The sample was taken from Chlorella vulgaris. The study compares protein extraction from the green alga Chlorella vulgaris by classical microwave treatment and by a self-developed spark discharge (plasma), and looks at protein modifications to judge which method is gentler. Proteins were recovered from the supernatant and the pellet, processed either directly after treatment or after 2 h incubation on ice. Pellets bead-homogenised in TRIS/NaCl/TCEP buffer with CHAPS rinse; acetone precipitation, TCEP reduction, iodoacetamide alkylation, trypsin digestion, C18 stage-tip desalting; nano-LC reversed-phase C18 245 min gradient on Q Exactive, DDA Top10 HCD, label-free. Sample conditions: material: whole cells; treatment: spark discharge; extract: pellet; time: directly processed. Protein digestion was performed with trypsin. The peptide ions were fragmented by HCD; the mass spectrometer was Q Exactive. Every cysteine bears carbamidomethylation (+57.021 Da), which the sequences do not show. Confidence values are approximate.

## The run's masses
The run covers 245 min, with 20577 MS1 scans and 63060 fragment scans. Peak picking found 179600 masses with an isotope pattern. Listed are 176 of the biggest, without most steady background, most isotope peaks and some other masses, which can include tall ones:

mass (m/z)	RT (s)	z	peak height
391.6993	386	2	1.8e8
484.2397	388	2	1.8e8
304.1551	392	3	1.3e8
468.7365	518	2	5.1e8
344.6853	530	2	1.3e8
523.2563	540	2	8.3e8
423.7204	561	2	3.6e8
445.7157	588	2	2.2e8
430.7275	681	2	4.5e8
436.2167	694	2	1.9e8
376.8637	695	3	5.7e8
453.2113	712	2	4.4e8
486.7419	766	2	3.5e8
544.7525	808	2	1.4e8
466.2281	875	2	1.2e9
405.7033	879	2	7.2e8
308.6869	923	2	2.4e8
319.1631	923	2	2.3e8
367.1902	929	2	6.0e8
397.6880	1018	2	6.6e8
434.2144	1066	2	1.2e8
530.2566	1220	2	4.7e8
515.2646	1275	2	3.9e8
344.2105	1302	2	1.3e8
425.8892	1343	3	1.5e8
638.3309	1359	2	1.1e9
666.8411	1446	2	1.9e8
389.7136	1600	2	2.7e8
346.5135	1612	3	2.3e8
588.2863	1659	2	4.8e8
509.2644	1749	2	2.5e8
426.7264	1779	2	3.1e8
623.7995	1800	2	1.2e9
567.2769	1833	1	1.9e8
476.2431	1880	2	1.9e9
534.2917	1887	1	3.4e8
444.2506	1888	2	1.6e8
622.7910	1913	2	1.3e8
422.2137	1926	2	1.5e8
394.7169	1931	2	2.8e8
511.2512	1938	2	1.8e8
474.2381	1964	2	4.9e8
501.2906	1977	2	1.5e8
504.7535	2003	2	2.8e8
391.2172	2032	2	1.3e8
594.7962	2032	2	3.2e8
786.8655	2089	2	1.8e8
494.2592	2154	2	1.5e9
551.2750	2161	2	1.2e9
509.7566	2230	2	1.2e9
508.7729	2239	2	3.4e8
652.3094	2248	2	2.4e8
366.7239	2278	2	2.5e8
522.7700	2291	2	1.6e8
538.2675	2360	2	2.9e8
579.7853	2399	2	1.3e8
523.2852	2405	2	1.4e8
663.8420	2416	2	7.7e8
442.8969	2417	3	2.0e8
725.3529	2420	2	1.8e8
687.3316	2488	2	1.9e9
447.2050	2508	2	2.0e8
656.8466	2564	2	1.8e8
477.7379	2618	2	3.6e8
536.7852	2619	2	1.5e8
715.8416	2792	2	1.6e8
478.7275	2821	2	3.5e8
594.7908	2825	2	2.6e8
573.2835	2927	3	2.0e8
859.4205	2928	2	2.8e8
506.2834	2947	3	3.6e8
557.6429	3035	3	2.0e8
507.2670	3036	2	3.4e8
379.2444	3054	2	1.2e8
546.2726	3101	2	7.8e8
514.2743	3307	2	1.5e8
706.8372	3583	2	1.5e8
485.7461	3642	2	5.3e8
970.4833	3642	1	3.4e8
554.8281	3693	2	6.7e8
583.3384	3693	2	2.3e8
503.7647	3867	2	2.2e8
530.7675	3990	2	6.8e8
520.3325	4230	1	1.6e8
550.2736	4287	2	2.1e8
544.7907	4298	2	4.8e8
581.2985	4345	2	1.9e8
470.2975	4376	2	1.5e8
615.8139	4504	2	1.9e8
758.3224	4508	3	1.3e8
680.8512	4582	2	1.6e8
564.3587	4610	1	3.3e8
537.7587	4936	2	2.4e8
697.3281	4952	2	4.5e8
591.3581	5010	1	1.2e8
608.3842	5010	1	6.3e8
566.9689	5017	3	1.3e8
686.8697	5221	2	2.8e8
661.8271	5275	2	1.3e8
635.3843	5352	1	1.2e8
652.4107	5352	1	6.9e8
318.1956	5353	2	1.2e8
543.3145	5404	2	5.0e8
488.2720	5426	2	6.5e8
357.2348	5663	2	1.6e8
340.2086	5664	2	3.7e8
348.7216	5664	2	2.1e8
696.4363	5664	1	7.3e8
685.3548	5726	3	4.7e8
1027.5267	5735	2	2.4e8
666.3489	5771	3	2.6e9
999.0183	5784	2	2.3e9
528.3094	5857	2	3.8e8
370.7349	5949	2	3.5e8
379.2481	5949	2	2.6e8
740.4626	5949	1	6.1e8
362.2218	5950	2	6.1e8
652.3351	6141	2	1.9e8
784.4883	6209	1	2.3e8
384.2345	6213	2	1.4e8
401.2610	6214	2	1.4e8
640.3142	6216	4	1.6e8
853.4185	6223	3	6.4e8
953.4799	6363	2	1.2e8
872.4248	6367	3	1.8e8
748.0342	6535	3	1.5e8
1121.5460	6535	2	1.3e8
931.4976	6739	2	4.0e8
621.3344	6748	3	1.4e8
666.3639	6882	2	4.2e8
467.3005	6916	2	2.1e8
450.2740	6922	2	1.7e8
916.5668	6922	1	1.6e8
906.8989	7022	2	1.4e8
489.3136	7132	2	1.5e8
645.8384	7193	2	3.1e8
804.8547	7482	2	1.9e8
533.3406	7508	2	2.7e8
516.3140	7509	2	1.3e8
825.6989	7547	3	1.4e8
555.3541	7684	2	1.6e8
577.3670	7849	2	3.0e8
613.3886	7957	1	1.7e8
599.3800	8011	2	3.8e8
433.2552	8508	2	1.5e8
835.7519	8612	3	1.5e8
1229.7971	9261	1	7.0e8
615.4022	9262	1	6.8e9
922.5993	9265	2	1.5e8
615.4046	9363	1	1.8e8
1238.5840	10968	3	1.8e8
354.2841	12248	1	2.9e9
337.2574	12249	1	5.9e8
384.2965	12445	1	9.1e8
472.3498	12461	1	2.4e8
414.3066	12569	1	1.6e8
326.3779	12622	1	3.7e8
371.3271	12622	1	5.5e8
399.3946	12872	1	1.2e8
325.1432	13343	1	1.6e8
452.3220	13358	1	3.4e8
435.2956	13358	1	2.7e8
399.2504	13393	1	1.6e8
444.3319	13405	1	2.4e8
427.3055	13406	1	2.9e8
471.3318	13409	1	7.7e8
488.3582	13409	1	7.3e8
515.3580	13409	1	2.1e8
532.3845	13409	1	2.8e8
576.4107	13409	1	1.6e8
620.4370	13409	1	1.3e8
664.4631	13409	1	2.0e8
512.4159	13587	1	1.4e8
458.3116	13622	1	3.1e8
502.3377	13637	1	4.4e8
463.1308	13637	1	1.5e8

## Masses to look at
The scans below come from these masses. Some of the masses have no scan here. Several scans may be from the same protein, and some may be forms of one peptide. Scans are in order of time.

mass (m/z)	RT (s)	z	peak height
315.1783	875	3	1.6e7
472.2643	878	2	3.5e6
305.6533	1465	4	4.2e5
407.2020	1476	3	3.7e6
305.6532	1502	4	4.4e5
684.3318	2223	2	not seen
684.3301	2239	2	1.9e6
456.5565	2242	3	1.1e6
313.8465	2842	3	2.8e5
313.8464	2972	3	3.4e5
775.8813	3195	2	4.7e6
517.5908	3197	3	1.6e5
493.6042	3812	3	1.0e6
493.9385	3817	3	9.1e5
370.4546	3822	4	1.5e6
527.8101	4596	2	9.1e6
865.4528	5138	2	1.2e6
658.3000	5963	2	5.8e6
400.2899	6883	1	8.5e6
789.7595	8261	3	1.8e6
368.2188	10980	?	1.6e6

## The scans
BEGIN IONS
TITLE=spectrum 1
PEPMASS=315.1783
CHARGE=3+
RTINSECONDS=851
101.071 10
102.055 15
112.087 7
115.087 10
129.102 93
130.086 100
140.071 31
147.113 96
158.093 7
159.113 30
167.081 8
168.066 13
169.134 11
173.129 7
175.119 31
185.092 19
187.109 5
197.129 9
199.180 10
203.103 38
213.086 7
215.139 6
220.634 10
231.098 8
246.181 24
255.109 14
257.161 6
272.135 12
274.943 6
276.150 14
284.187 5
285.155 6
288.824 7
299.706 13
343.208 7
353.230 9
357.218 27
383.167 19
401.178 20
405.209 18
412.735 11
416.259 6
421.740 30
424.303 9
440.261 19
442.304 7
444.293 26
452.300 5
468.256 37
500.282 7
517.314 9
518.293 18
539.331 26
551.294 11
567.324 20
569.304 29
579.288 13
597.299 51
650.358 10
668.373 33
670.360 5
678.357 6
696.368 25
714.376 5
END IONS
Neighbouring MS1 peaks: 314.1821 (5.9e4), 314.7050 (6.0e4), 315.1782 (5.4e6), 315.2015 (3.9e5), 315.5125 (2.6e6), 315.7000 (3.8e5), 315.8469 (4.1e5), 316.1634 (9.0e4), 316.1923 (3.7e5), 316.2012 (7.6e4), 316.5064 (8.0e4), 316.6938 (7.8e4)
Peak assignments: 147.11 y(1), 246.18 y(2), 173.13 y(3)²⁺, 442.30 y(4), 299.71 y(5)²⁺, 357.22 y(6)²⁺, 421.74 y(7)²⁺, 231.10 b(2), 129.10 y(1)-H2O, 130.09 y(1)-NH3, 412.74 y(7)-H2O²⁺, 213.09 b(2)-H2O, 203.10 a(2), 353.23 int RPV, 383.17 int EDR-H2O, 401.18 int EDR, 452.30 int RPVV, 468.26 int DRPV, 102.06 E immonium, 112.09 R-NH3 immonium
Best match: TEDRPVVK
Assignment confidence: almost certain
Alternative assignments: none close
Source protein: Cold-regulated protein (Ccor2, G0YVW8)

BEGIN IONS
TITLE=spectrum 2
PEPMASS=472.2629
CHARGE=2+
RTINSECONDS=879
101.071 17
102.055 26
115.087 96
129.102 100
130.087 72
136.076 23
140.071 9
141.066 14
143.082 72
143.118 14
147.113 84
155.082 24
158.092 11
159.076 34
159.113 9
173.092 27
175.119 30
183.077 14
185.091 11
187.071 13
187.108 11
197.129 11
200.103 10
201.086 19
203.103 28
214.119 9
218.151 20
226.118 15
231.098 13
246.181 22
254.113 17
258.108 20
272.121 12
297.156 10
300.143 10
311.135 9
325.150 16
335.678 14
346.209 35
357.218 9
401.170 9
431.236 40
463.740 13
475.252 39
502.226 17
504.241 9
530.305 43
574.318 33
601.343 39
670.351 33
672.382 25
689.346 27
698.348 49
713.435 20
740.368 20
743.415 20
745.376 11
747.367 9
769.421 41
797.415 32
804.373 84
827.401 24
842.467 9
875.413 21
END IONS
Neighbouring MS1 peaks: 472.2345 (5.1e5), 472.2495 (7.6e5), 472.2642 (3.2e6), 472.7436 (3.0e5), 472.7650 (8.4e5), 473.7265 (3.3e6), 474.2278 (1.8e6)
Same neutral mass as scan 1, in a different charge state and at about the same time. Shared peaks include scan 1's b(2), y(1), y(2) and y(6)²⁺.
Peak assignments: 147.11 y(1), 246.18 y(2), 713.44 y(6), 357.22 y(6)²⁺, 842.47 y(7), 231.10 b(2), 502.23 b(4), 300.14 b(5)²⁺, 698.35 b(6), 797.42 b(7), 129.10 y(1)-H2O, 130.09 y(1)-NH3, 203.10 a(2), 670.35 a(6), 769.42 a(7), 102.06 E immonium
Best match: TEDRPVVK
Assignment confidence: almost certain
Alternative assignments: none close
Source protein: Cold-regulated protein (Ccor2, G0YVW8)

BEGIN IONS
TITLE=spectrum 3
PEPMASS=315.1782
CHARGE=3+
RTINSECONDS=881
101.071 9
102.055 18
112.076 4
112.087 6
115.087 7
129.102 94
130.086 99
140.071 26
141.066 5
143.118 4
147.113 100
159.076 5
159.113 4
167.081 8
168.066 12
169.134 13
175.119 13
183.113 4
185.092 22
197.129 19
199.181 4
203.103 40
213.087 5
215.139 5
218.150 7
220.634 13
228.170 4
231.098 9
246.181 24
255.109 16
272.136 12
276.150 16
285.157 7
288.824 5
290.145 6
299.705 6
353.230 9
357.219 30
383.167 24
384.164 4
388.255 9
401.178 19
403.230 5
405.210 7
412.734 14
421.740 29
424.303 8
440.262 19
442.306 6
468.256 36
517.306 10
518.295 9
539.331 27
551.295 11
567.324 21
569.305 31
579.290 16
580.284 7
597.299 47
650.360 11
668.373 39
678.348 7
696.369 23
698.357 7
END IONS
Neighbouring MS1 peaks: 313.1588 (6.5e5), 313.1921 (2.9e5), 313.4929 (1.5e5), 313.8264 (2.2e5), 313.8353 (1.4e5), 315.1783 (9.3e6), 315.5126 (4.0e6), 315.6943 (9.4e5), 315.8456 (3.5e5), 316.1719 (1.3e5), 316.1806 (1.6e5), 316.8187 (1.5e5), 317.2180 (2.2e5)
The same precursor as scan 1. The peaks in common include that scan's b(2), y(1), y(2), y(4), y(5)²⁺, y(6)²⁺ and y(7)²⁺.
Peak assignments: 147.11 y(1), 246.18 y(2), 442.31 y(4), 299.71 y(5)²⁺, 357.22 y(6)²⁺, 421.74 y(7)²⁺, 231.10 b(2), 129.10 y(1)-H2O, 130.09 y(1)-NH3, 228.17 y(2)-H2O, 412.73 y(7)-H2O²⁺, 213.09 b(2)-H2O, 203.10 a(2), 353.23 int RPV, 383.17 int EDR-H2O, 401.18 int EDR, 468.26 int DRPV, 102.06 E immonium, 112.09 R-NH3 immonium
Best match: TEDRPVVK
Assignment confidence: almost certain
Alternative assignments: none close
Source protein: Cold-regulated protein (Ccor2, G0YVW8)

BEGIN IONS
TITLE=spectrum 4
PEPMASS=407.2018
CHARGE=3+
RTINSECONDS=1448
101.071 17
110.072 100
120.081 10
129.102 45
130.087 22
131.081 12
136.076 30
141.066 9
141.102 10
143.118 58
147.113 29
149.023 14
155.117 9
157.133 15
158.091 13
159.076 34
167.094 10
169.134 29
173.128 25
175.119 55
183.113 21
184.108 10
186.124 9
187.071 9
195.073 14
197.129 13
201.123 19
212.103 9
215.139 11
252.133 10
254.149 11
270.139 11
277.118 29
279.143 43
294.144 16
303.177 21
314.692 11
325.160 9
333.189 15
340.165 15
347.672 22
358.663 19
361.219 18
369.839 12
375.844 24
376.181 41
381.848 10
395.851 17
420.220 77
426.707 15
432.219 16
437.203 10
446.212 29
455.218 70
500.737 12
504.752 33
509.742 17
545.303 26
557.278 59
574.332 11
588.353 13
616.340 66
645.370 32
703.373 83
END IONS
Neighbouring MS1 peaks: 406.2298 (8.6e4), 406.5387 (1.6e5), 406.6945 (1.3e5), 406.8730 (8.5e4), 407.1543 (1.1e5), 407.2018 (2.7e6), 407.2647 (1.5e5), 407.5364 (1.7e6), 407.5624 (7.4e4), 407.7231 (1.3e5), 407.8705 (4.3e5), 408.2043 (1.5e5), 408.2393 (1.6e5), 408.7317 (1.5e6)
Peak assignments: 175.12 y(1), 333.19 y(3), 420.22 y(4), 557.28 y(5), 279.14 y(5)²⁺, 347.67 y(6)²⁺, 376.18 y(7)²⁺, 426.71 y(8)²⁺, 455.22 y(9)²⁺, 504.75 y(10)²⁺, 212.10 b(2), 158.09 y(1)-NH3, 270.14 y(5)-H2O²⁺, 446.21 y(9)-H2O²⁺, 195.07 b(2)-NH3, 294.14 b(3)-NH3, 184.11 a(2), 254.15 int PVG, 110.07 H immonium
Best match: NPVGTGHHSTGR
Assignment confidence: almost certain
Alternative assignments: none close
Source protein: Cold-regulated protein (Ccor2, G0YVW8)

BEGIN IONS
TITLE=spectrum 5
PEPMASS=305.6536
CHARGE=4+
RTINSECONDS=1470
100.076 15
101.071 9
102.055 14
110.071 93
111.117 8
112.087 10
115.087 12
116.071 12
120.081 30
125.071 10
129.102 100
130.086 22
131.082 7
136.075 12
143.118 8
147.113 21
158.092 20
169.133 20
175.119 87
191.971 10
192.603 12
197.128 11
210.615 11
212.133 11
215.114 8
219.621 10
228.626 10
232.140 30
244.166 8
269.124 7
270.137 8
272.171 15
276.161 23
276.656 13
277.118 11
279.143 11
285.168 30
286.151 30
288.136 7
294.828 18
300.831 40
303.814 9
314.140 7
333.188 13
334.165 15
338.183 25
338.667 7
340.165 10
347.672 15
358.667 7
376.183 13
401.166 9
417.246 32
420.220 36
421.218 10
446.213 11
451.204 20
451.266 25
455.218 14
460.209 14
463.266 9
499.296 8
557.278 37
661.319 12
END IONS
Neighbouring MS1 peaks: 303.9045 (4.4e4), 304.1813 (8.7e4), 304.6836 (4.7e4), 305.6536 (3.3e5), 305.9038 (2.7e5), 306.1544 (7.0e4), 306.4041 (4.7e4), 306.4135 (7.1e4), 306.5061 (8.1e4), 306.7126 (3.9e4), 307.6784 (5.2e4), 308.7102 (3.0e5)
The same neutral mass as scan 4, in a different charge state and at about the same time. Recurring here: scan 4's y(1), y(3), y(4), y(5), y(5)²⁺, y(6)²⁺, y(7)²⁺ and y(9)²⁺.
Peak assignments: 175.12 y(1), 232.14 y(2), 333.19 y(3), 420.22 y(4), 210.62 y(4)²⁺, 557.28 y(5), 279.14 y(5)²⁺, 347.67 y(6)²⁺, 376.18 y(7)²⁺, 455.22 y(9)²⁺, 303.81 y(9)³⁺, 158.09 y(1)-NH3, 215.11 y(2)-NH3, 270.14 y(5)-H2O²⁺, 338.67 y(6)-H2O²⁺, 446.21 y(9)-H2O²⁺, 110.07 H immonium, 112.09 R-NH3 immonium
Best match: NPVGTGHHSTGR
Assignment confidence: almost certain
Alternative assignments: none close
Source protein: Cold-regulated protein (Ccor2, G0YVW8)

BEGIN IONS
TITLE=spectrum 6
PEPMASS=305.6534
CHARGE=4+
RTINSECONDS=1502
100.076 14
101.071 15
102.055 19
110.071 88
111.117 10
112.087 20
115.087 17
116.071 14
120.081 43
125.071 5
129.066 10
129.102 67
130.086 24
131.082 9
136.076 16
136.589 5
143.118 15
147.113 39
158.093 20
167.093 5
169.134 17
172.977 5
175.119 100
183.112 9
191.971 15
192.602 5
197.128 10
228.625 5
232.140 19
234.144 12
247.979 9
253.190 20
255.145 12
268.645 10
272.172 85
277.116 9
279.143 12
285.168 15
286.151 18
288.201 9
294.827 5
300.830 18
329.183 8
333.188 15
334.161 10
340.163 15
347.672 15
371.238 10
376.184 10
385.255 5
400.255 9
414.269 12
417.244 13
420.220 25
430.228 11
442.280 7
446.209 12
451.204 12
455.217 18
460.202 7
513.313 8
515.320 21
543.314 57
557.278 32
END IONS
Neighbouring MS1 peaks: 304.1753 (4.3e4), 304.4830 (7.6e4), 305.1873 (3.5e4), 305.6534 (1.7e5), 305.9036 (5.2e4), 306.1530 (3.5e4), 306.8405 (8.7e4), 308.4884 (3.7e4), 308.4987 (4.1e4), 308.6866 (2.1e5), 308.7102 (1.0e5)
Same precursor as scan 5. Recurring here: that scan's y(2), y(3), y(4), y(5), y(5)²⁺, y(6)²⁺, y(7)²⁺ and y(9)²⁺.
Peak assignments: 175.12 y(1), 232.14 y(2), 333.19 y(3), 420.22 y(4), 557.28 y(5), 279.14 y(5)²⁺, 347.67 y(6)²⁺, 376.18 y(7)²⁺, 455.22 y(9)²⁺, 158.09 y(1)-NH3, 446.21 y(9)-H2O²⁺, 110.07 H immonium, 112.09 R-NH3 immonium
Best match: NPVGTGHHSTGR
Assignment confidence: almost certain
Alternative assignments: none close
Source protein: Cold-regulated protein (Ccor2, G0YVW8)

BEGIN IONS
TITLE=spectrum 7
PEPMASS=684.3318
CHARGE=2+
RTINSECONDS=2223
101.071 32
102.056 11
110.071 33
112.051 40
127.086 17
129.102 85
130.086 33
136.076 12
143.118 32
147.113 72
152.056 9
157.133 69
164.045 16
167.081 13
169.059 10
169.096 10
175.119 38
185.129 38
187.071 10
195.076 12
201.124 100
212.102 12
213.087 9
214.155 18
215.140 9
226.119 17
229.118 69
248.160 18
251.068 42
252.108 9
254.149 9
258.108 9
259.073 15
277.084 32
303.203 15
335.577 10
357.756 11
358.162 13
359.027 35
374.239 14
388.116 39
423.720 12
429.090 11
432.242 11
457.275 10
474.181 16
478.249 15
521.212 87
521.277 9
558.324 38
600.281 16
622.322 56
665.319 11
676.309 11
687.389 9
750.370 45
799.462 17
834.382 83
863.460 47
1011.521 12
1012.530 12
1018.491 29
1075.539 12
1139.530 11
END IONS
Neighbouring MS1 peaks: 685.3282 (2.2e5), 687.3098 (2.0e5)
Peak assignments: 147.11 y(1), 303.20 y(3), 374.24 y(4), 521.28 y(5), 622.32 y(6), 750.37 y(7), 863.46 y(8), 432.24 y(8)²⁺, 1139.53 y(10), 229.12 b(2), 358.16 b(3), 129.10 y(1)-H2O, 130.09 y(1)-NH3, 457.28 y(5)-CH4SO, 558.32 y(6)-CH4SO, 799.46 y(8)-CH4SO, 423.72 y(8)-NH3²⁺, 1075.54 y(10)-CH4SO, 600.28 b(5)-H2O, 201.12 a(2), 101.07 Q immonium, 102.06 E immonium
Best match: VEEM[+15.9949]LQTM[+15.9949]AGVK
Assignment confidence: almost certain
Alternative assignments: none close
Source protein: HMA domain-containing protein (D9Q98_008844, A0A9D4YU47)

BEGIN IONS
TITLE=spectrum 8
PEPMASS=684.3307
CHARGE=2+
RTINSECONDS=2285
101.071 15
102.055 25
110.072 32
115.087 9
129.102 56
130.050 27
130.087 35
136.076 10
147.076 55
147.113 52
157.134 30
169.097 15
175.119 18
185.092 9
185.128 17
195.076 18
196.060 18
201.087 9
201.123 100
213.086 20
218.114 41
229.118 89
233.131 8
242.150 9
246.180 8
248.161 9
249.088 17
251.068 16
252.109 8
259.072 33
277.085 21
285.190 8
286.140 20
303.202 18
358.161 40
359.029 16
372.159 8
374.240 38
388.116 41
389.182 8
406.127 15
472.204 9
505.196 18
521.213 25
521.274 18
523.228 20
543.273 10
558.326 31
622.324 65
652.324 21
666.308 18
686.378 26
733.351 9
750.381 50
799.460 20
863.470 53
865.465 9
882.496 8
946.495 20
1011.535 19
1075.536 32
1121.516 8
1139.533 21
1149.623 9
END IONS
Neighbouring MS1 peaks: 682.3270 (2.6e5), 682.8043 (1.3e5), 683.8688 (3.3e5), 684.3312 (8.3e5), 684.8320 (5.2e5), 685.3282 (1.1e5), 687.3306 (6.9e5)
The same precursor as scan 7. The peaks in common include that scan's y(1), y(3), y(4), y(5), y(6), y(7), y(8) and y(10).
Peak assignments: 147.11 y(1), 246.18 y(2), 303.20 y(3), 374.24 y(4), 521.27 y(5), 622.32 y(6), 750.38 y(7), 863.47 y(8), 1139.53 y(10), 229.12 b(2), 358.16 b(3), 505.20 b(4), 129.10 y(1)-H2O, 130.09 y(1)-NH3, 285.19 y(3)-H2O, 558.33 y(6)-CH4SO, 686.38 y(7)-CH4SO, 733.35 y(7)-NH3, 946.50 y(9)-CH4SO, 201.12 a(2), 388.12 int EEM[+15.9949]-H2O, 389.18 int M[+15.9949]LQ, 406.13 int EEM[+15.9949], 101.07 Q immonium, 102.06 E immonium
Best match: VEEM[+15.9949]LQTM[+15.9949]AGVK
Assignment confidence: almost certain
Alternative assignments: none close
Source protein: HMA domain-containing protein (D9Q98_008844, A0A9D4YU47)

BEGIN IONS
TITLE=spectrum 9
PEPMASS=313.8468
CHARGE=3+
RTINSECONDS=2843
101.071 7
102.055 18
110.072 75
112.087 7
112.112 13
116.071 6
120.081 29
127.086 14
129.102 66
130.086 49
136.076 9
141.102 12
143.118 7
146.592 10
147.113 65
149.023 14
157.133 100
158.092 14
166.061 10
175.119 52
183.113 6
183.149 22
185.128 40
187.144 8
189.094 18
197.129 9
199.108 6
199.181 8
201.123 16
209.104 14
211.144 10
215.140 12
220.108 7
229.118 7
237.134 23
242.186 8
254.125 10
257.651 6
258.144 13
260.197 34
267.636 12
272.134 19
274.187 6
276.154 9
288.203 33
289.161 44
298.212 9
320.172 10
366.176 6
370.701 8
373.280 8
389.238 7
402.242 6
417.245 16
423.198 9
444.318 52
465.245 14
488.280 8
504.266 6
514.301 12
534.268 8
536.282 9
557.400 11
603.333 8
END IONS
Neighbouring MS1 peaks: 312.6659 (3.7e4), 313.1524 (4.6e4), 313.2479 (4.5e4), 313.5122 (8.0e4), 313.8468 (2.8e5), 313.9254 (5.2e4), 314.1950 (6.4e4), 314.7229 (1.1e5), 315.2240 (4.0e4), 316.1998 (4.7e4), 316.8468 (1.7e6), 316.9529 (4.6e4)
Peak assignments: 147.11 y(1), 276.15 y(2), 389.24 y(3), 504.27 y(4), 603.33 y(5), 370.70 y(6)²⁺, 129.10 y(1)-H2O, 130.09 y(1)-NH3, 258.14 y(2)-H2O, 183.11 b(2)-NH3, 320.17 b(3)-NH3, 534.27 b(5)-NH3, 267.64 b(5)-NH3²⁺, 423.20 int AHVD, 465.25 int HVDL, 102.06 E immonium, 110.07 H immonium
Best match: KAHVDLEK
Assignment confidence: almost certain
Alternative assignments: none close
Source protein: HMA domain-containing protein (D9Q98_008844, A0A9D4YU47)

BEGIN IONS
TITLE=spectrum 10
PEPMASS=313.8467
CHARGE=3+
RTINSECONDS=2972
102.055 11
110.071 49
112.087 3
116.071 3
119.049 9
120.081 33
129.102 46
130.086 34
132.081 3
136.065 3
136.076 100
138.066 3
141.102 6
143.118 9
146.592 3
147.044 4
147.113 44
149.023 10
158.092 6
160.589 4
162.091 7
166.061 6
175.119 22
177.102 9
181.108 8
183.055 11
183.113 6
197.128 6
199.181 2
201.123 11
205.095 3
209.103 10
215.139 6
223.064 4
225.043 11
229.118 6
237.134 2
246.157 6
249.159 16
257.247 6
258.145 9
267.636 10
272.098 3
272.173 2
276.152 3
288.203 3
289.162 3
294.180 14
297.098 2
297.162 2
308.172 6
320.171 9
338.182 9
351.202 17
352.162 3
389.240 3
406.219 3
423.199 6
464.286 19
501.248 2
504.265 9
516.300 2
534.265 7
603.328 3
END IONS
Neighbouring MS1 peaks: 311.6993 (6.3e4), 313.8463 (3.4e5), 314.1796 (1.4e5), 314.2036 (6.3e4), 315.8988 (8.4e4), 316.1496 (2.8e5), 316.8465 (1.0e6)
Same precursor as scan 9, but 2 min later. The peaks in common include that scan's y(1), y(2), y(3), y(4) and y(5).
Peak assignments: 147.11 y(1), 276.15 y(2), 389.24 y(3), 504.27 y(4), 603.33 y(5), 406.22 y(7)²⁺, 129.10 y(1)-H2O, 130.09 y(1)-NH3, 258.15 y(2)-H2O, 183.11 b(2)-NH3, 320.17 b(3)-NH3, 160.59 b(3)-NH3²⁺, 534.27 b(5)-NH3, 267.64 b(5)-NH3²⁺, 308.17 p-NH3³⁺, 352.16 int HVD, 423.20 int AHVD, 102.06 E immonium, 110.07 H immonium
Best match: KAHVDLEK
Assignment confidence: almost certain
Alternative assignments: none close
Source protein: HMA domain-containing protein (D9Q98_008844, A0A9D4YU47)

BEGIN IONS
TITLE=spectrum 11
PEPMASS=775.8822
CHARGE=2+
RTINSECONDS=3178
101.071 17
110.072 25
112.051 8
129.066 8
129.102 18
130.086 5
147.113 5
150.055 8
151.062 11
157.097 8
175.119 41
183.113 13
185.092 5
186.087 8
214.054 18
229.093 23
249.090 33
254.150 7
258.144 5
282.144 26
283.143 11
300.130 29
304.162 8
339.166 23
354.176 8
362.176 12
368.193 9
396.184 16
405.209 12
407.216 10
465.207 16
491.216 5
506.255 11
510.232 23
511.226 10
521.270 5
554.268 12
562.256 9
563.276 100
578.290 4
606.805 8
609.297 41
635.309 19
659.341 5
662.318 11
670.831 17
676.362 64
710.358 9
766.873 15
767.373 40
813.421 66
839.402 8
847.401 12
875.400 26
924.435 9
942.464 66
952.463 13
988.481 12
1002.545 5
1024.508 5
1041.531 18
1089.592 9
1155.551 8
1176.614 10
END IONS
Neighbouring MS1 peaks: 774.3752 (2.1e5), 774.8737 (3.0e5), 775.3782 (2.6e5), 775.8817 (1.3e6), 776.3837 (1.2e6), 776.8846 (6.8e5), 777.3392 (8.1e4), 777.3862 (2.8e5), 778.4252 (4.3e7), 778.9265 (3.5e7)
Peak assignments: 175.12 y(1), 304.16 y(2), 405.21 y(3), 506.26 y(4), 563.28 y(5), 676.36 y(6), 813.42 y(7), 407.22 y(7)²⁺, 942.46 y(8), 1041.53 y(9), 521.27 y(9)²⁺, 578.29 y(10)²⁺, 606.81 y(11)²⁺, 635.31 y(12)²⁺, 670.83 y(13)²⁺, 282.14 b(3), 339.17 b(4), 396.18 b(5), 510.23 b(6), 609.30 b(7), 875.40 b(9), 988.48 b(10), 659.34 y(6)-NH3, 1024.51 y(9)-NH3, 662.32 y(13)-NH3²⁺, 183.11 a(2), 254.15 a(3), 368.19 a(5), 847.40 a(9), 766.87 p-H2O²⁺, 767.37 p-NH3²⁺, 129.07 int AG, 186.09 int AGG, 229.09 int GGN, 300.13 int AGGN, 101.07 Q immonium, 110.07 H immonium
Best match: [-17.0265]-QVAGGNVEHLGTTER
Assignment confidence: almost certain
Alternative assignments: none close
Source protein: Cold-regulated protein (Ccor2, G0YVW8)

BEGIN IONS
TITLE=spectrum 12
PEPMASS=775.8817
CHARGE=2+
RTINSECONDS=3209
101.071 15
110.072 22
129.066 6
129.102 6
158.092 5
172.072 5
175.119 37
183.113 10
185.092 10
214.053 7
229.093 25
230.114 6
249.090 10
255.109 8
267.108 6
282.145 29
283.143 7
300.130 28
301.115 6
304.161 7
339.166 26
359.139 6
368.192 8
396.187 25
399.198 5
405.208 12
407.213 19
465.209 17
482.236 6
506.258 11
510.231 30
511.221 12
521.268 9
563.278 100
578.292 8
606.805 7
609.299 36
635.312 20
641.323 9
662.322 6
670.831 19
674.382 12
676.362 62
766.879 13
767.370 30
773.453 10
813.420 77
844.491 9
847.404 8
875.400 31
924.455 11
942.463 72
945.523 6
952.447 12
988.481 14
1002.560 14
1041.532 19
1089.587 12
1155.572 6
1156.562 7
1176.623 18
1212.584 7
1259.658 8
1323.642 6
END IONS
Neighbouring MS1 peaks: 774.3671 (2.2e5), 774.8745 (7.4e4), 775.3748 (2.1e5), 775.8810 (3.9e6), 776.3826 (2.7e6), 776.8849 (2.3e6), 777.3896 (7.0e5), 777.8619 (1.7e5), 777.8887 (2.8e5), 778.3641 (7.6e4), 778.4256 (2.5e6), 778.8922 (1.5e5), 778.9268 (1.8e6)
The same precursor as scan 11. Shared peaks include that scan's y(7)²⁺, y(8), y(9), y(9)²⁺, y(10)²⁺, y(11)²⁺, y(12)²⁺ and y(13)²⁺.
Peak assignments: 175.12 y(1), 304.16 y(2), 405.21 y(3), 506.26 y(4), 563.28 y(5), 676.36 y(6), 813.42 y(7), 407.21 y(7)²⁺, 942.46 y(8), 1041.53 y(9), 521.27 y(9)²⁺, 1155.57 y(10), 578.29 y(10)²⁺, 606.81 y(11)²⁺, 635.31 y(12)²⁺, 670.83 y(13)²⁺, 282.15 b(3), 339.17 b(4), 396.19 b(5), 510.23 b(6), 609.30 b(7), 875.40 b(9), 988.48 b(10), 158.09 y(1)-NH3, 924.46 y(8)-H2O, 662.32 y(13)-NH3²⁺, 183.11 a(2), 368.19 a(5), 482.24 a(6), 847.40 a(9), 766.88 p-H2O²⁺, 767.37 p-NH3²⁺, 129.07 int AG, 172.07 int GN, 229.09 int GGN, 267.11 int EH, 300.13 int AGGN, 101.07 Q immonium, 110.07 H immonium
Best match: [-17.0265]-QVAGGNVEHLGTTER
Assignment confidence: almost certain
Alternative assignments: none close
Source protein: Cold-regulated protein (Ccor2, G0YVW8)

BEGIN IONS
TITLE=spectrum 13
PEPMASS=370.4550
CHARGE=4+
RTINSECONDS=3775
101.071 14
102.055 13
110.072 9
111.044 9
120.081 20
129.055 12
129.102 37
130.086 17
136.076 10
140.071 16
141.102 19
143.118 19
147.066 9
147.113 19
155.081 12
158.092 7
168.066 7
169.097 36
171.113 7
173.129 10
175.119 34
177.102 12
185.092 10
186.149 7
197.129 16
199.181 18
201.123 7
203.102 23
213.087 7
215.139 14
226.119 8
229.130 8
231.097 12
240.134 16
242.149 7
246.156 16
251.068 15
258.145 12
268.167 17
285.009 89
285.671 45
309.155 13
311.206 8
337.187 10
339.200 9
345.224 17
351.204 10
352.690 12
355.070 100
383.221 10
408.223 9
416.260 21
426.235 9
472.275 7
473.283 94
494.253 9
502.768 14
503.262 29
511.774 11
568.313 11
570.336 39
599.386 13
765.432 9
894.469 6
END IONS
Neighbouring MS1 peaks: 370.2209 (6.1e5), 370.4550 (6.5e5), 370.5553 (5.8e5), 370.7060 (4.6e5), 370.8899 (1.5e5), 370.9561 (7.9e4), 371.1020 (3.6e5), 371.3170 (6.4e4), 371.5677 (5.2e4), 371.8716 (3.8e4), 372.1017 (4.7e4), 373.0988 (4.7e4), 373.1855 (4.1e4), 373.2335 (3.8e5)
Peak assignments: 147.11 y(1), 472.28 y(4), 765.43 y(6), 383.22 y(6)²⁺, 894.47 y(7), 511.77 y(8)²⁺, 568.31 y(9)²⁺, 231.10 b(2), 129.10 y(1)-H2O, 130.09 y(1)-NH3, 258.15 y(2)-H2O, 502.77 y(8)-H2O²⁺, 503.26 y(8)-NH3²⁺, 213.09 b(2)-H2O, 203.10 a(2), 101.07 Q immonium, 102.06 E immonium, 110.07 H immonium
Best match: TELIQEHRPVEK
Assignment confidence: almost certain
Alternative assignments: none close
Source protein: Cold-regulated protein (Ccor2, G0YVW8)
Apparently also in the isolation window: APAVSLPGAVAR [z=3] - 169.10 b(2), 175.12 y(1), 240.13 b(3), 246.16 y(2), 339.20 b(4), 345.22 y(3), 416.26 y(4), 426.24 b(5), 473.28 y(5), 570.34 y(6)

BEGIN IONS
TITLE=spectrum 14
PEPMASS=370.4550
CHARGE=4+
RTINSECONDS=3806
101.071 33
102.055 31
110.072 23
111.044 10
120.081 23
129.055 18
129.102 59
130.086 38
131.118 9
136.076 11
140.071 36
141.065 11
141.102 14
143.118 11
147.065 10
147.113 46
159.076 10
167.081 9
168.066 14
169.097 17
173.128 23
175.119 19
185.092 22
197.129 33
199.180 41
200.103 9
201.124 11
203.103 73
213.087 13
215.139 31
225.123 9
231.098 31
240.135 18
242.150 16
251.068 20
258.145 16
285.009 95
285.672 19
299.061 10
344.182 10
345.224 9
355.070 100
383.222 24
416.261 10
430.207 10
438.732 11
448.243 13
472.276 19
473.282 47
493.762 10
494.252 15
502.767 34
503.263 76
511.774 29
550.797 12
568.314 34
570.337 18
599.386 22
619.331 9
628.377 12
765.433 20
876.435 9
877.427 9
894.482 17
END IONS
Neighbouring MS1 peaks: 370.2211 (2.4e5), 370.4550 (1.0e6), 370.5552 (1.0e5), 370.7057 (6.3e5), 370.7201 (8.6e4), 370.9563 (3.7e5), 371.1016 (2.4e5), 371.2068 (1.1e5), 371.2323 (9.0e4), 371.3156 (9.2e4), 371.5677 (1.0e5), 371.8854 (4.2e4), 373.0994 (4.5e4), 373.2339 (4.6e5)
Same precursor as scan 13. Recurring here: that scan's b(2), y(1), y(4), y(6), y(6)²⁺, y(7), y(8)²⁺ and y(9)²⁺.
Peak assignments: 147.11 y(1), 472.28 y(4), 628.38 y(5), 765.43 y(6), 383.22 y(6)²⁺, 894.48 y(7), 511.77 y(8)²⁺, 568.31 y(9)²⁺, 231.10 b(2), 344.18 b(3), 129.10 y(1)-H2O, 130.09 y(1)-NH3, 258.15 y(2)-H2O, 502.77 y(8)-H2O²⁺, 503.26 y(8)-NH3²⁺, 213.09 b(2)-H2O, 203.10 a(2), 101.07 Q immonium, 102.06 E immonium, 110.07 H immonium
Best match: TELIQEHRPVEK
Assignment confidence: almost certain
Alternative assignments: none close
Source protein: Cold-regulated protein (Ccor2, G0YVW8)

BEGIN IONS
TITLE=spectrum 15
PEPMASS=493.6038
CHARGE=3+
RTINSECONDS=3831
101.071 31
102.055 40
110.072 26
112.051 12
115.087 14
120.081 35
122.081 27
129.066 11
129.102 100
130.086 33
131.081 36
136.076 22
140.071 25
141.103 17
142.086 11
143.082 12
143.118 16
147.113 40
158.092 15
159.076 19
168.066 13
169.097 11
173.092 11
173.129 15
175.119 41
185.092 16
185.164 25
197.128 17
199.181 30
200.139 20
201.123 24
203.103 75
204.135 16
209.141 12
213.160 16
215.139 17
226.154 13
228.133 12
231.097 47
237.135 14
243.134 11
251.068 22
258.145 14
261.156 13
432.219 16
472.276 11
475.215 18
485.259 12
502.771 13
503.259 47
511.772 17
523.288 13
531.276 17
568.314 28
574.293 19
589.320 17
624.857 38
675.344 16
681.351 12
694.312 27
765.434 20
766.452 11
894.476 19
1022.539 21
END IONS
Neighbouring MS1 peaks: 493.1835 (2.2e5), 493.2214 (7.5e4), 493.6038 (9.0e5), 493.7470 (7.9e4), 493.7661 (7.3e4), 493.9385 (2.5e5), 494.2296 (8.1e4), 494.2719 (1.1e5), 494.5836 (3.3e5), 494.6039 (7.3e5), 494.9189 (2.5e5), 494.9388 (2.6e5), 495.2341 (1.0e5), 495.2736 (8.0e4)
The same neutral mass as scan 13, in a different charge state. The peaks in common include scan 13's b(2), y(1), y(4), y(6), y(7), y(8)²⁺ and y(9)²⁺.
Peak assignments: 147.11 y(1), 472.28 y(4), 765.43 y(6), 894.48 y(7), 1022.54 y(8), 511.77 y(8)²⁺, 568.31 y(9)²⁺, 624.86 y(10)²⁺, 231.10 b(2), 129.10 y(1)-H2O, 130.09 y(1)-NH3, 258.15 y(2)-H2O, 502.77 y(8)-H2O²⁺, 503.26 y(8)-NH3²⁺, 203.10 a(2), 101.07 Q immonium, 102.06 E immonium, 110.07 H immonium
Best match: TELIQEHRPVEK
Assignment confidence: almost certain
Alternative assignments: none close
Source protein: Cold-regulated protein (Ccor2, G0YVW8)
Apparently also in the isolation window: HVAAEADLTAAAADR [z=3] - 175.12 y(1), 237.14 b(2), 432.22 y(4), 574.29 y(6), 675.34 y(7), 694.31 b(7)

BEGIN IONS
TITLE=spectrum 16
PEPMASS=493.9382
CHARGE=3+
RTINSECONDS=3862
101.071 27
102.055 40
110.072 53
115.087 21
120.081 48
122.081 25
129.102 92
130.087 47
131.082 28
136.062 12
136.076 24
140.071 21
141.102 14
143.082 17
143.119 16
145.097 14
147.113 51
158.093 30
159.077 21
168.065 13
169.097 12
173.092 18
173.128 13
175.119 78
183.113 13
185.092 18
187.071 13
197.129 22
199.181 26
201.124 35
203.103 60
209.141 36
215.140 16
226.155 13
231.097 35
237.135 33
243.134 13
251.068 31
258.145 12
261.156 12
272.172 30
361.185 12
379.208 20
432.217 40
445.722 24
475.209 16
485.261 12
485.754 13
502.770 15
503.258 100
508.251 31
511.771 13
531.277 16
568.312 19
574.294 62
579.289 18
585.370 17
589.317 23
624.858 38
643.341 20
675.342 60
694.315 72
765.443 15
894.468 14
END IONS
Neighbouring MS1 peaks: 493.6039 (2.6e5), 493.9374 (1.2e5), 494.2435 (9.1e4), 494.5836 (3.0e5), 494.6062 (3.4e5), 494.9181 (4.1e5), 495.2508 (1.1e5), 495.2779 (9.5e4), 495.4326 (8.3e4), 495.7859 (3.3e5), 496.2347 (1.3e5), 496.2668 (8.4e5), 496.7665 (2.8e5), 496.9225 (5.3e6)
Peak assignments: 147.11 y(1), 765.44 y(6), 894.47 y(7), 511.77 y(8)²⁺, 568.31 y(9)²⁺, 624.86 y(10)²⁺, 231.10 b(2), 129.10 y(1)-H2O, 130.09 y(1)-NH3, 258.15 y(2)-H2O, 502.77 y(8)-H2O²⁺, 503.26 y(8)-NH3²⁺, 203.10 a(2), 508.25 int IQEH, 101.07 Q immonium, 102.06 E immonium, 110.07 H immonium
Best match: TELIQEHRPVEK isolated at M+1
Assignment confidence: almost certain
Alternative assignments: none close
Source protein: Cold-regulated protein (Ccor2, G0YVW8)

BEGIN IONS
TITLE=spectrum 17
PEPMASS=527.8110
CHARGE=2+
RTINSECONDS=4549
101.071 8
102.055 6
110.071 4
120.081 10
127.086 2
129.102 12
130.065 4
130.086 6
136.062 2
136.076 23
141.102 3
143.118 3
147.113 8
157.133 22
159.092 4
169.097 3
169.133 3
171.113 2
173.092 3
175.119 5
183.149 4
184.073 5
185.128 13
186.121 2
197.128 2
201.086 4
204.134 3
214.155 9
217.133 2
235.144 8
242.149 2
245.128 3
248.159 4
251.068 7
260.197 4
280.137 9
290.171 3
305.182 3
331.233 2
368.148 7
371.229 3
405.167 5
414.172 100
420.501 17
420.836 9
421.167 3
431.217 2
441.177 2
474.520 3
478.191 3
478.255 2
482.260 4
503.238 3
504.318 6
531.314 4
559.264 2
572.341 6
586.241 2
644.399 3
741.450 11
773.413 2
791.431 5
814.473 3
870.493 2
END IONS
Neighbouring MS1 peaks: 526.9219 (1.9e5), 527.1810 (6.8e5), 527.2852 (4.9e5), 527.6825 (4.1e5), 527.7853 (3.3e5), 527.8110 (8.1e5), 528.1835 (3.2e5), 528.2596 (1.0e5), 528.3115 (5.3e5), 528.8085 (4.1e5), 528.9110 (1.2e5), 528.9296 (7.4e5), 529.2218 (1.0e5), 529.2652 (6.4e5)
Peak assignments: 147.11 y(1), 260.20 y(2), 331.23 y(3), 531.31 y(5), 644.40 y(6), 741.45 y(7), 371.23 y(7)²⁺, 870.49 y(8), 185.13 b(2), 129.10 y(1)-H2O, 130.09 y(1)-NH3, 157.13 a(2), 102.06 E immonium
Best match: ALEPLAEAIK
Assignment confidence: almost certain
Alternative assignments: none close
Source protein: HMA domain-containing protein (D9Q98_008844, A0A9D4YU47)

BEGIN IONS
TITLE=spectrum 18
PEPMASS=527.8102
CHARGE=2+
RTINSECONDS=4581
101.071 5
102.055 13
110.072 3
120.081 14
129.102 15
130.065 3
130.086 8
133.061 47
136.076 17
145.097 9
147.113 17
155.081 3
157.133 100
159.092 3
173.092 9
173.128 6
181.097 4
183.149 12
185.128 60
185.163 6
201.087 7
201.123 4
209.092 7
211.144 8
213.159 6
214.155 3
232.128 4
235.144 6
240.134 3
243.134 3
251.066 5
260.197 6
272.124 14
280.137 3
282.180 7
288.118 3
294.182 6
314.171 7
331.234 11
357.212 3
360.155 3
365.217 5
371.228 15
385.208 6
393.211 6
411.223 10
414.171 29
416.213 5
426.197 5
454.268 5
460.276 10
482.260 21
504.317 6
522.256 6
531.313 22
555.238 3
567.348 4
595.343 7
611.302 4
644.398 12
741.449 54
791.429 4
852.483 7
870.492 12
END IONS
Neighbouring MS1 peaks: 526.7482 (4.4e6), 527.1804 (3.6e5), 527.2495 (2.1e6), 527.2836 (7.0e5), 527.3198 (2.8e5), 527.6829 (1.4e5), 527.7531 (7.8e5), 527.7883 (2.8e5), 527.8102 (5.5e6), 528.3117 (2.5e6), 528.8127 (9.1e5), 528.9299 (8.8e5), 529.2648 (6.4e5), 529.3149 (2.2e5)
Same precursor as scan 17. The peaks in common include scan 17's y(1), y(2), y(3), y(5), y(6), y(7), y(7)²⁺ and y(8).
Peak assignments: 147.11 y(1), 260.20 y(2), 331.23 y(3), 460.28 y(4), 531.31 y(5), 644.40 y(6), 741.45 y(7), 371.23 y(7)²⁺, 870.49 y(8), 185.13 b(2), 314.17 b(3), 411.22 b(4), 595.34 b(6), 129.10 y(1)-H2O, 130.09 y(1)-NH3, 852.48 y(8)-H2O, 393.21 b(4)-H2O, 157.13 a(2), 567.35 a(6), 173.09 int AE-CO, 183.15 int PL-CO, 201.09 int AE, 211.14 int PL, 243.13 int LE, 272.12 int AEA, 282.18 int PLA, 385.21 int LAEA, 482.26 int PLAEA, 102.06 E immonium
Best match: ALEPLAEAIK
Assignment confidence: almost certain
Alternative assignments: none close
Source protein: HMA domain-containing protein (D9Q98_008844, A0A9D4YU47)

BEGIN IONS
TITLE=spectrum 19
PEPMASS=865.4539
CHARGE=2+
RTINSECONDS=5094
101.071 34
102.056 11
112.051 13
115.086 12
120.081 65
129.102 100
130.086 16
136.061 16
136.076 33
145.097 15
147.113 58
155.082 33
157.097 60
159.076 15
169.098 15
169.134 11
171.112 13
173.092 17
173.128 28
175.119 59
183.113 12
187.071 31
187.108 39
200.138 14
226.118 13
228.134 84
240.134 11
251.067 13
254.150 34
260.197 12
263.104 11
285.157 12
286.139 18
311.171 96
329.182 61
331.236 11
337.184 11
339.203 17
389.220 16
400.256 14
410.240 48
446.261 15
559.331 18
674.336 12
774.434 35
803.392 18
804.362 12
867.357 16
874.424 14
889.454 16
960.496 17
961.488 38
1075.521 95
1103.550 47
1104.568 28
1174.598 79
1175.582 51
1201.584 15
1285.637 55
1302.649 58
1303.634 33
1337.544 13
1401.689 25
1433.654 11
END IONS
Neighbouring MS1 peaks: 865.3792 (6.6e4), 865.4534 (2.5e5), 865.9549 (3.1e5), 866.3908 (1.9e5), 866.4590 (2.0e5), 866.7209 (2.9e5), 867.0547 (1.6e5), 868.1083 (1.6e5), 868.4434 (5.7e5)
Peak assignments: 147.11 y(1), 260.20 y(2), 331.24 y(3), 446.26 y(4), 774.43 y(7), 889.45 y(8), 960.50 y(9), 1075.52 y(10), 1174.60 y(11), 1302.65 y(12), 157.10 b(2), 228.13 b(3), 329.18 b(4), 130.09 y(1)-NH3, 1285.64 y(12)-NH3, 311.17 b(4)-H2O, 410.24 b(5)-H2O, 129.10 a(2), 200.14 a(3), 145.10 int AT-CO, 155.08 int AT-H2O, 159.08 int DA-CO, 171.11 int VA, 173.09 int AT, 187.07 int DA, 286.14 int VDA, 101.07 Q immonium
Best match: GVATVQVDADSQIDALK
Assignment confidence: almost certain
Alternative assignments: none close
Source protein: HMA domain-containing protein (D9Q98_008844, A0A9D4YU47)

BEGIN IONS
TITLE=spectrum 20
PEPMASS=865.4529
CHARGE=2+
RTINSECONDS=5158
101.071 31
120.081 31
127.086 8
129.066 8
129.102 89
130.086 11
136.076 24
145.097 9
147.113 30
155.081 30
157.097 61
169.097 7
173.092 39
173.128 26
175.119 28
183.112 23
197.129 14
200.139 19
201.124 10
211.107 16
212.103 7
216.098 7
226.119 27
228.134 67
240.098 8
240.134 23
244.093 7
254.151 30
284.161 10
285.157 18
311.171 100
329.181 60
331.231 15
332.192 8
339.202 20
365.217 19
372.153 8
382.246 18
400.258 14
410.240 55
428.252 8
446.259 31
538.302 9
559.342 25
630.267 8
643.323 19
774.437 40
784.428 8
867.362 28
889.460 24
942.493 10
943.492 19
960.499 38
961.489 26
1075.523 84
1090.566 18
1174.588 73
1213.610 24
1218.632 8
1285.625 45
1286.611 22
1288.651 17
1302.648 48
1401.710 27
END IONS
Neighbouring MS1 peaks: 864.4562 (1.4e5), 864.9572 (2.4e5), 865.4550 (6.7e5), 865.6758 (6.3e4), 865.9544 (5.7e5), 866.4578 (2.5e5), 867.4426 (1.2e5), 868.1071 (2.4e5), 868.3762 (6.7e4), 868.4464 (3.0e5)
Same precursor as scan 19. The peaks in common include that scan's y(3), y(4), y(7), y(8), y(9), y(10), y(11) and y(12).
Peak assignments: 147.11 y(1), 331.23 y(3), 446.26 y(4), 559.34 y(5), 774.44 y(7), 889.46 y(8), 960.50 y(9), 1075.52 y(10), 1174.59 y(11), 1302.65 y(12), 1401.71 y(13), 157.10 b(2), 228.13 b(3), 329.18 b(4), 428.25 b(5), 130.09 y(1)-NH3, 942.49 y(9)-H2O, 1285.63 y(12)-NH3, 643.32 y(12)-NH3²⁺, 311.17 b(4)-H2O, 410.24 b(5)-H2O, 538.30 b(6)-H2O, 129.10 a(2), 200.14 a(3), 145.10 int AT-CO, 155.08 int AT-H2O, 173.09 int AT, 173.13 int TV-CO, 183.11 int TV-H2O, 201.12 int TV, 216.10 int SQ, 101.07 Q immonium
Best match: GVATVQVDADSQIDALK
Assignment confidence: almost certain
Alternative assignments: none close
Source protein: HMA domain-containing protein (D9Q98_008844, A0A9D4YU47)

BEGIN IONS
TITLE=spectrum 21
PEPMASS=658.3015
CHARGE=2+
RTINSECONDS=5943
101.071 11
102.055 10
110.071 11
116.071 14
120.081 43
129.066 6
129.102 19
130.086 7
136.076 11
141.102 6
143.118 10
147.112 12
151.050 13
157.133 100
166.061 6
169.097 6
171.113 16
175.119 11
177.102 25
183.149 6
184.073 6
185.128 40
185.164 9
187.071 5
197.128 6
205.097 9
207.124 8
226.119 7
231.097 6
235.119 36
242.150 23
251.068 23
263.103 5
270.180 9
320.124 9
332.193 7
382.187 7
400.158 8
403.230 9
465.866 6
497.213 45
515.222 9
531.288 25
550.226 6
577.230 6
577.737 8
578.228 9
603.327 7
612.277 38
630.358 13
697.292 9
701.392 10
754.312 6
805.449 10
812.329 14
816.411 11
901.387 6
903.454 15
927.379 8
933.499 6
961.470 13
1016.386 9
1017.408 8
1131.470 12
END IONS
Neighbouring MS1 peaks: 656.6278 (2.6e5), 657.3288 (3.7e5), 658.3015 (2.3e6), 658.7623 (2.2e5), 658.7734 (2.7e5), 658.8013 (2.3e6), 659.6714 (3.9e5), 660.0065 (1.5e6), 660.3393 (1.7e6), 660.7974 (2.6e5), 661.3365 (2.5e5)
Peak assignments: 116.07 y(1), 231.10 y(2), 515.22 y(4), 612.28 y(5), 927.38 y(8), 1131.47 y(10), 185.13 b(2), 242.15 b(3), 497.21 y(4)-H2O, 157.13 a(2), 320.12 int GFD, 382.19 int PHF, 400.16 int HFD, 102.06 E immonium, 110.07 H immonium, 120.08 F immonium
Best match: ALGFDAEPHFDP
Assignment confidence: almost certain
Alternative assignments: none close
Source protein: HMA domain-containing protein (D9Q98_008844, A0A9D4YU47)

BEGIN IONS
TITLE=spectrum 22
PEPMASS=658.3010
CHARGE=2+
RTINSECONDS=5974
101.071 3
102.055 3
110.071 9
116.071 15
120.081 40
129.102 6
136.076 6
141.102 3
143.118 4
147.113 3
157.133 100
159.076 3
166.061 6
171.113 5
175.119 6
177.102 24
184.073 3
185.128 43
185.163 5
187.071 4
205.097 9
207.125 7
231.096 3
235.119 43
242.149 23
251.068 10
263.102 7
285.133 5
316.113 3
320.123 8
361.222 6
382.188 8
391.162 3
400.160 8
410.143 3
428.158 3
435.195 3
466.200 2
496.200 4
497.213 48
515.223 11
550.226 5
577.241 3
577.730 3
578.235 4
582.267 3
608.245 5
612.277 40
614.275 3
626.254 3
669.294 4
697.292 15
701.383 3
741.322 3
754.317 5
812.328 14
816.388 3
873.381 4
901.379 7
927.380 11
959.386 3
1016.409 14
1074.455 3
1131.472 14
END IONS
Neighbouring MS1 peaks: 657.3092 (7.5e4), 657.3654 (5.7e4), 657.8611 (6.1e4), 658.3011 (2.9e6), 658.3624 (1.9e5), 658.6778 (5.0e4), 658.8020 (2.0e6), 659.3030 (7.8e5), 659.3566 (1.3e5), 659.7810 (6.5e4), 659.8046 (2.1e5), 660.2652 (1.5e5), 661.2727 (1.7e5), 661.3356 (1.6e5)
Same precursor as scan 21. The peaks in common include that scan's b(2), b(3), y(1), y(2), y(4), y(5), y(8) and y(10).
Peak assignments: 116.07 y(1), 231.10 y(2), 515.22 y(4), 612.28 y(5), 741.32 y(6), 927.38 y(8), 1074.46 y(9), 1131.47 y(10), 185.13 b(2), 242.15 b(3), 497.21 y(4)-H2O, 157.13 a(2), 143.12 int LG-CO, 159.08 int DA-CO, 171.11 int LG, 177.10 int GF-CO, 187.07 int DA, 205.10 int GF, 207.13 int PH-CO, 235.12 int PH, 263.10 int FD, 285.13 int HF, 316.11 int DAE, 320.12 int GFD, 382.19 int PHF, 391.16 int GFDA, 400.16 int HFD, 435.20 int AEPH, 102.06 E immonium, 110.07 H immonium, 120.08 F immonium
Best match: ALGFDAEPHFDP
Assignment confidence: almost certain
Alternative assignments: none close
Source protein: HMA domain-containing protein (D9Q98_008844, A0A9D4YU47)

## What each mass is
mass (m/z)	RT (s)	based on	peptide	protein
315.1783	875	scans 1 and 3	TEDRPVVK	Ccor2
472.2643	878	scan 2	TEDRPVVK	Ccor2
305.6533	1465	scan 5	NPVGTGHHSTGR	Ccor2
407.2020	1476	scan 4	NPVGTGHHSTGR	Ccor2
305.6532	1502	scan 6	NPVGTGHHSTGR	Ccor2
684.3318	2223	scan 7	VEEM[+15.9949]LQTM[+15.9949]AGVK	HMA domain-containing protein (A0A9D4YU47)
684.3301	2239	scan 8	VEEM[+15.9949]LQTM[+15.9949]AGVK	HMA domain-containing protein (A0A9D4YU47)
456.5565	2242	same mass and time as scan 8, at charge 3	VEEM[+15.9949]LQTM[+15.9949]AGVK	HMA domain-containing protein (A0A9D4YU47)
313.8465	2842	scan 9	KAHVDLEK	HMA domain-containing protein (A0A9D4YU47)
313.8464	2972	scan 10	KAHVDLEK	HMA domain-containing protein (A0A9D4YU47)
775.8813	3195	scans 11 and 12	[-17.0265]-QVAGGNVEHLGTTER	Ccor2
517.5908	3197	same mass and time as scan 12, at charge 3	[-17.0265]-QVAGGNVEHLGTTER	Ccor2
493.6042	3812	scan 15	TELIQEHRPVEK	Ccor2
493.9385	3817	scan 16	TELIQEHRPVEK isolated at M+1	Ccor2
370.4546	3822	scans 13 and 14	TELIQEHRPVEK	Ccor2
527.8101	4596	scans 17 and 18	ALEPLAEAIK	HMA domain-containing protein (A0A9D4YU47)
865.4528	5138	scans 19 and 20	GVATVQVDADSQIDALK	HMA domain-containing protein (A0A9D4YU47)
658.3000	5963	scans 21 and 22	ALGFDAEPHFDP	HMA domain-containing protein (A0A9D4YU47)
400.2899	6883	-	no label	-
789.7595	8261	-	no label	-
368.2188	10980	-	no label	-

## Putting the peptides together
- Scans 1, 2, 3, 4, 5, 6, 11, 12, 13, 14, 15 and 16: 4 peptides of Cold-regulated protein (Ccor2, G0YVW8). These scans cover residues 56-63, 66-77, 91-105 and 111-122 of its 124 residues.
- Scans 7, 8, 9, 10, 17, 18, 19, 20, 21 and 22: 5 peptides of HMA domain-containing protein (D9Q98_008844, A0A9D4YU47). These scans cover residues 126-184 of its 184 residues.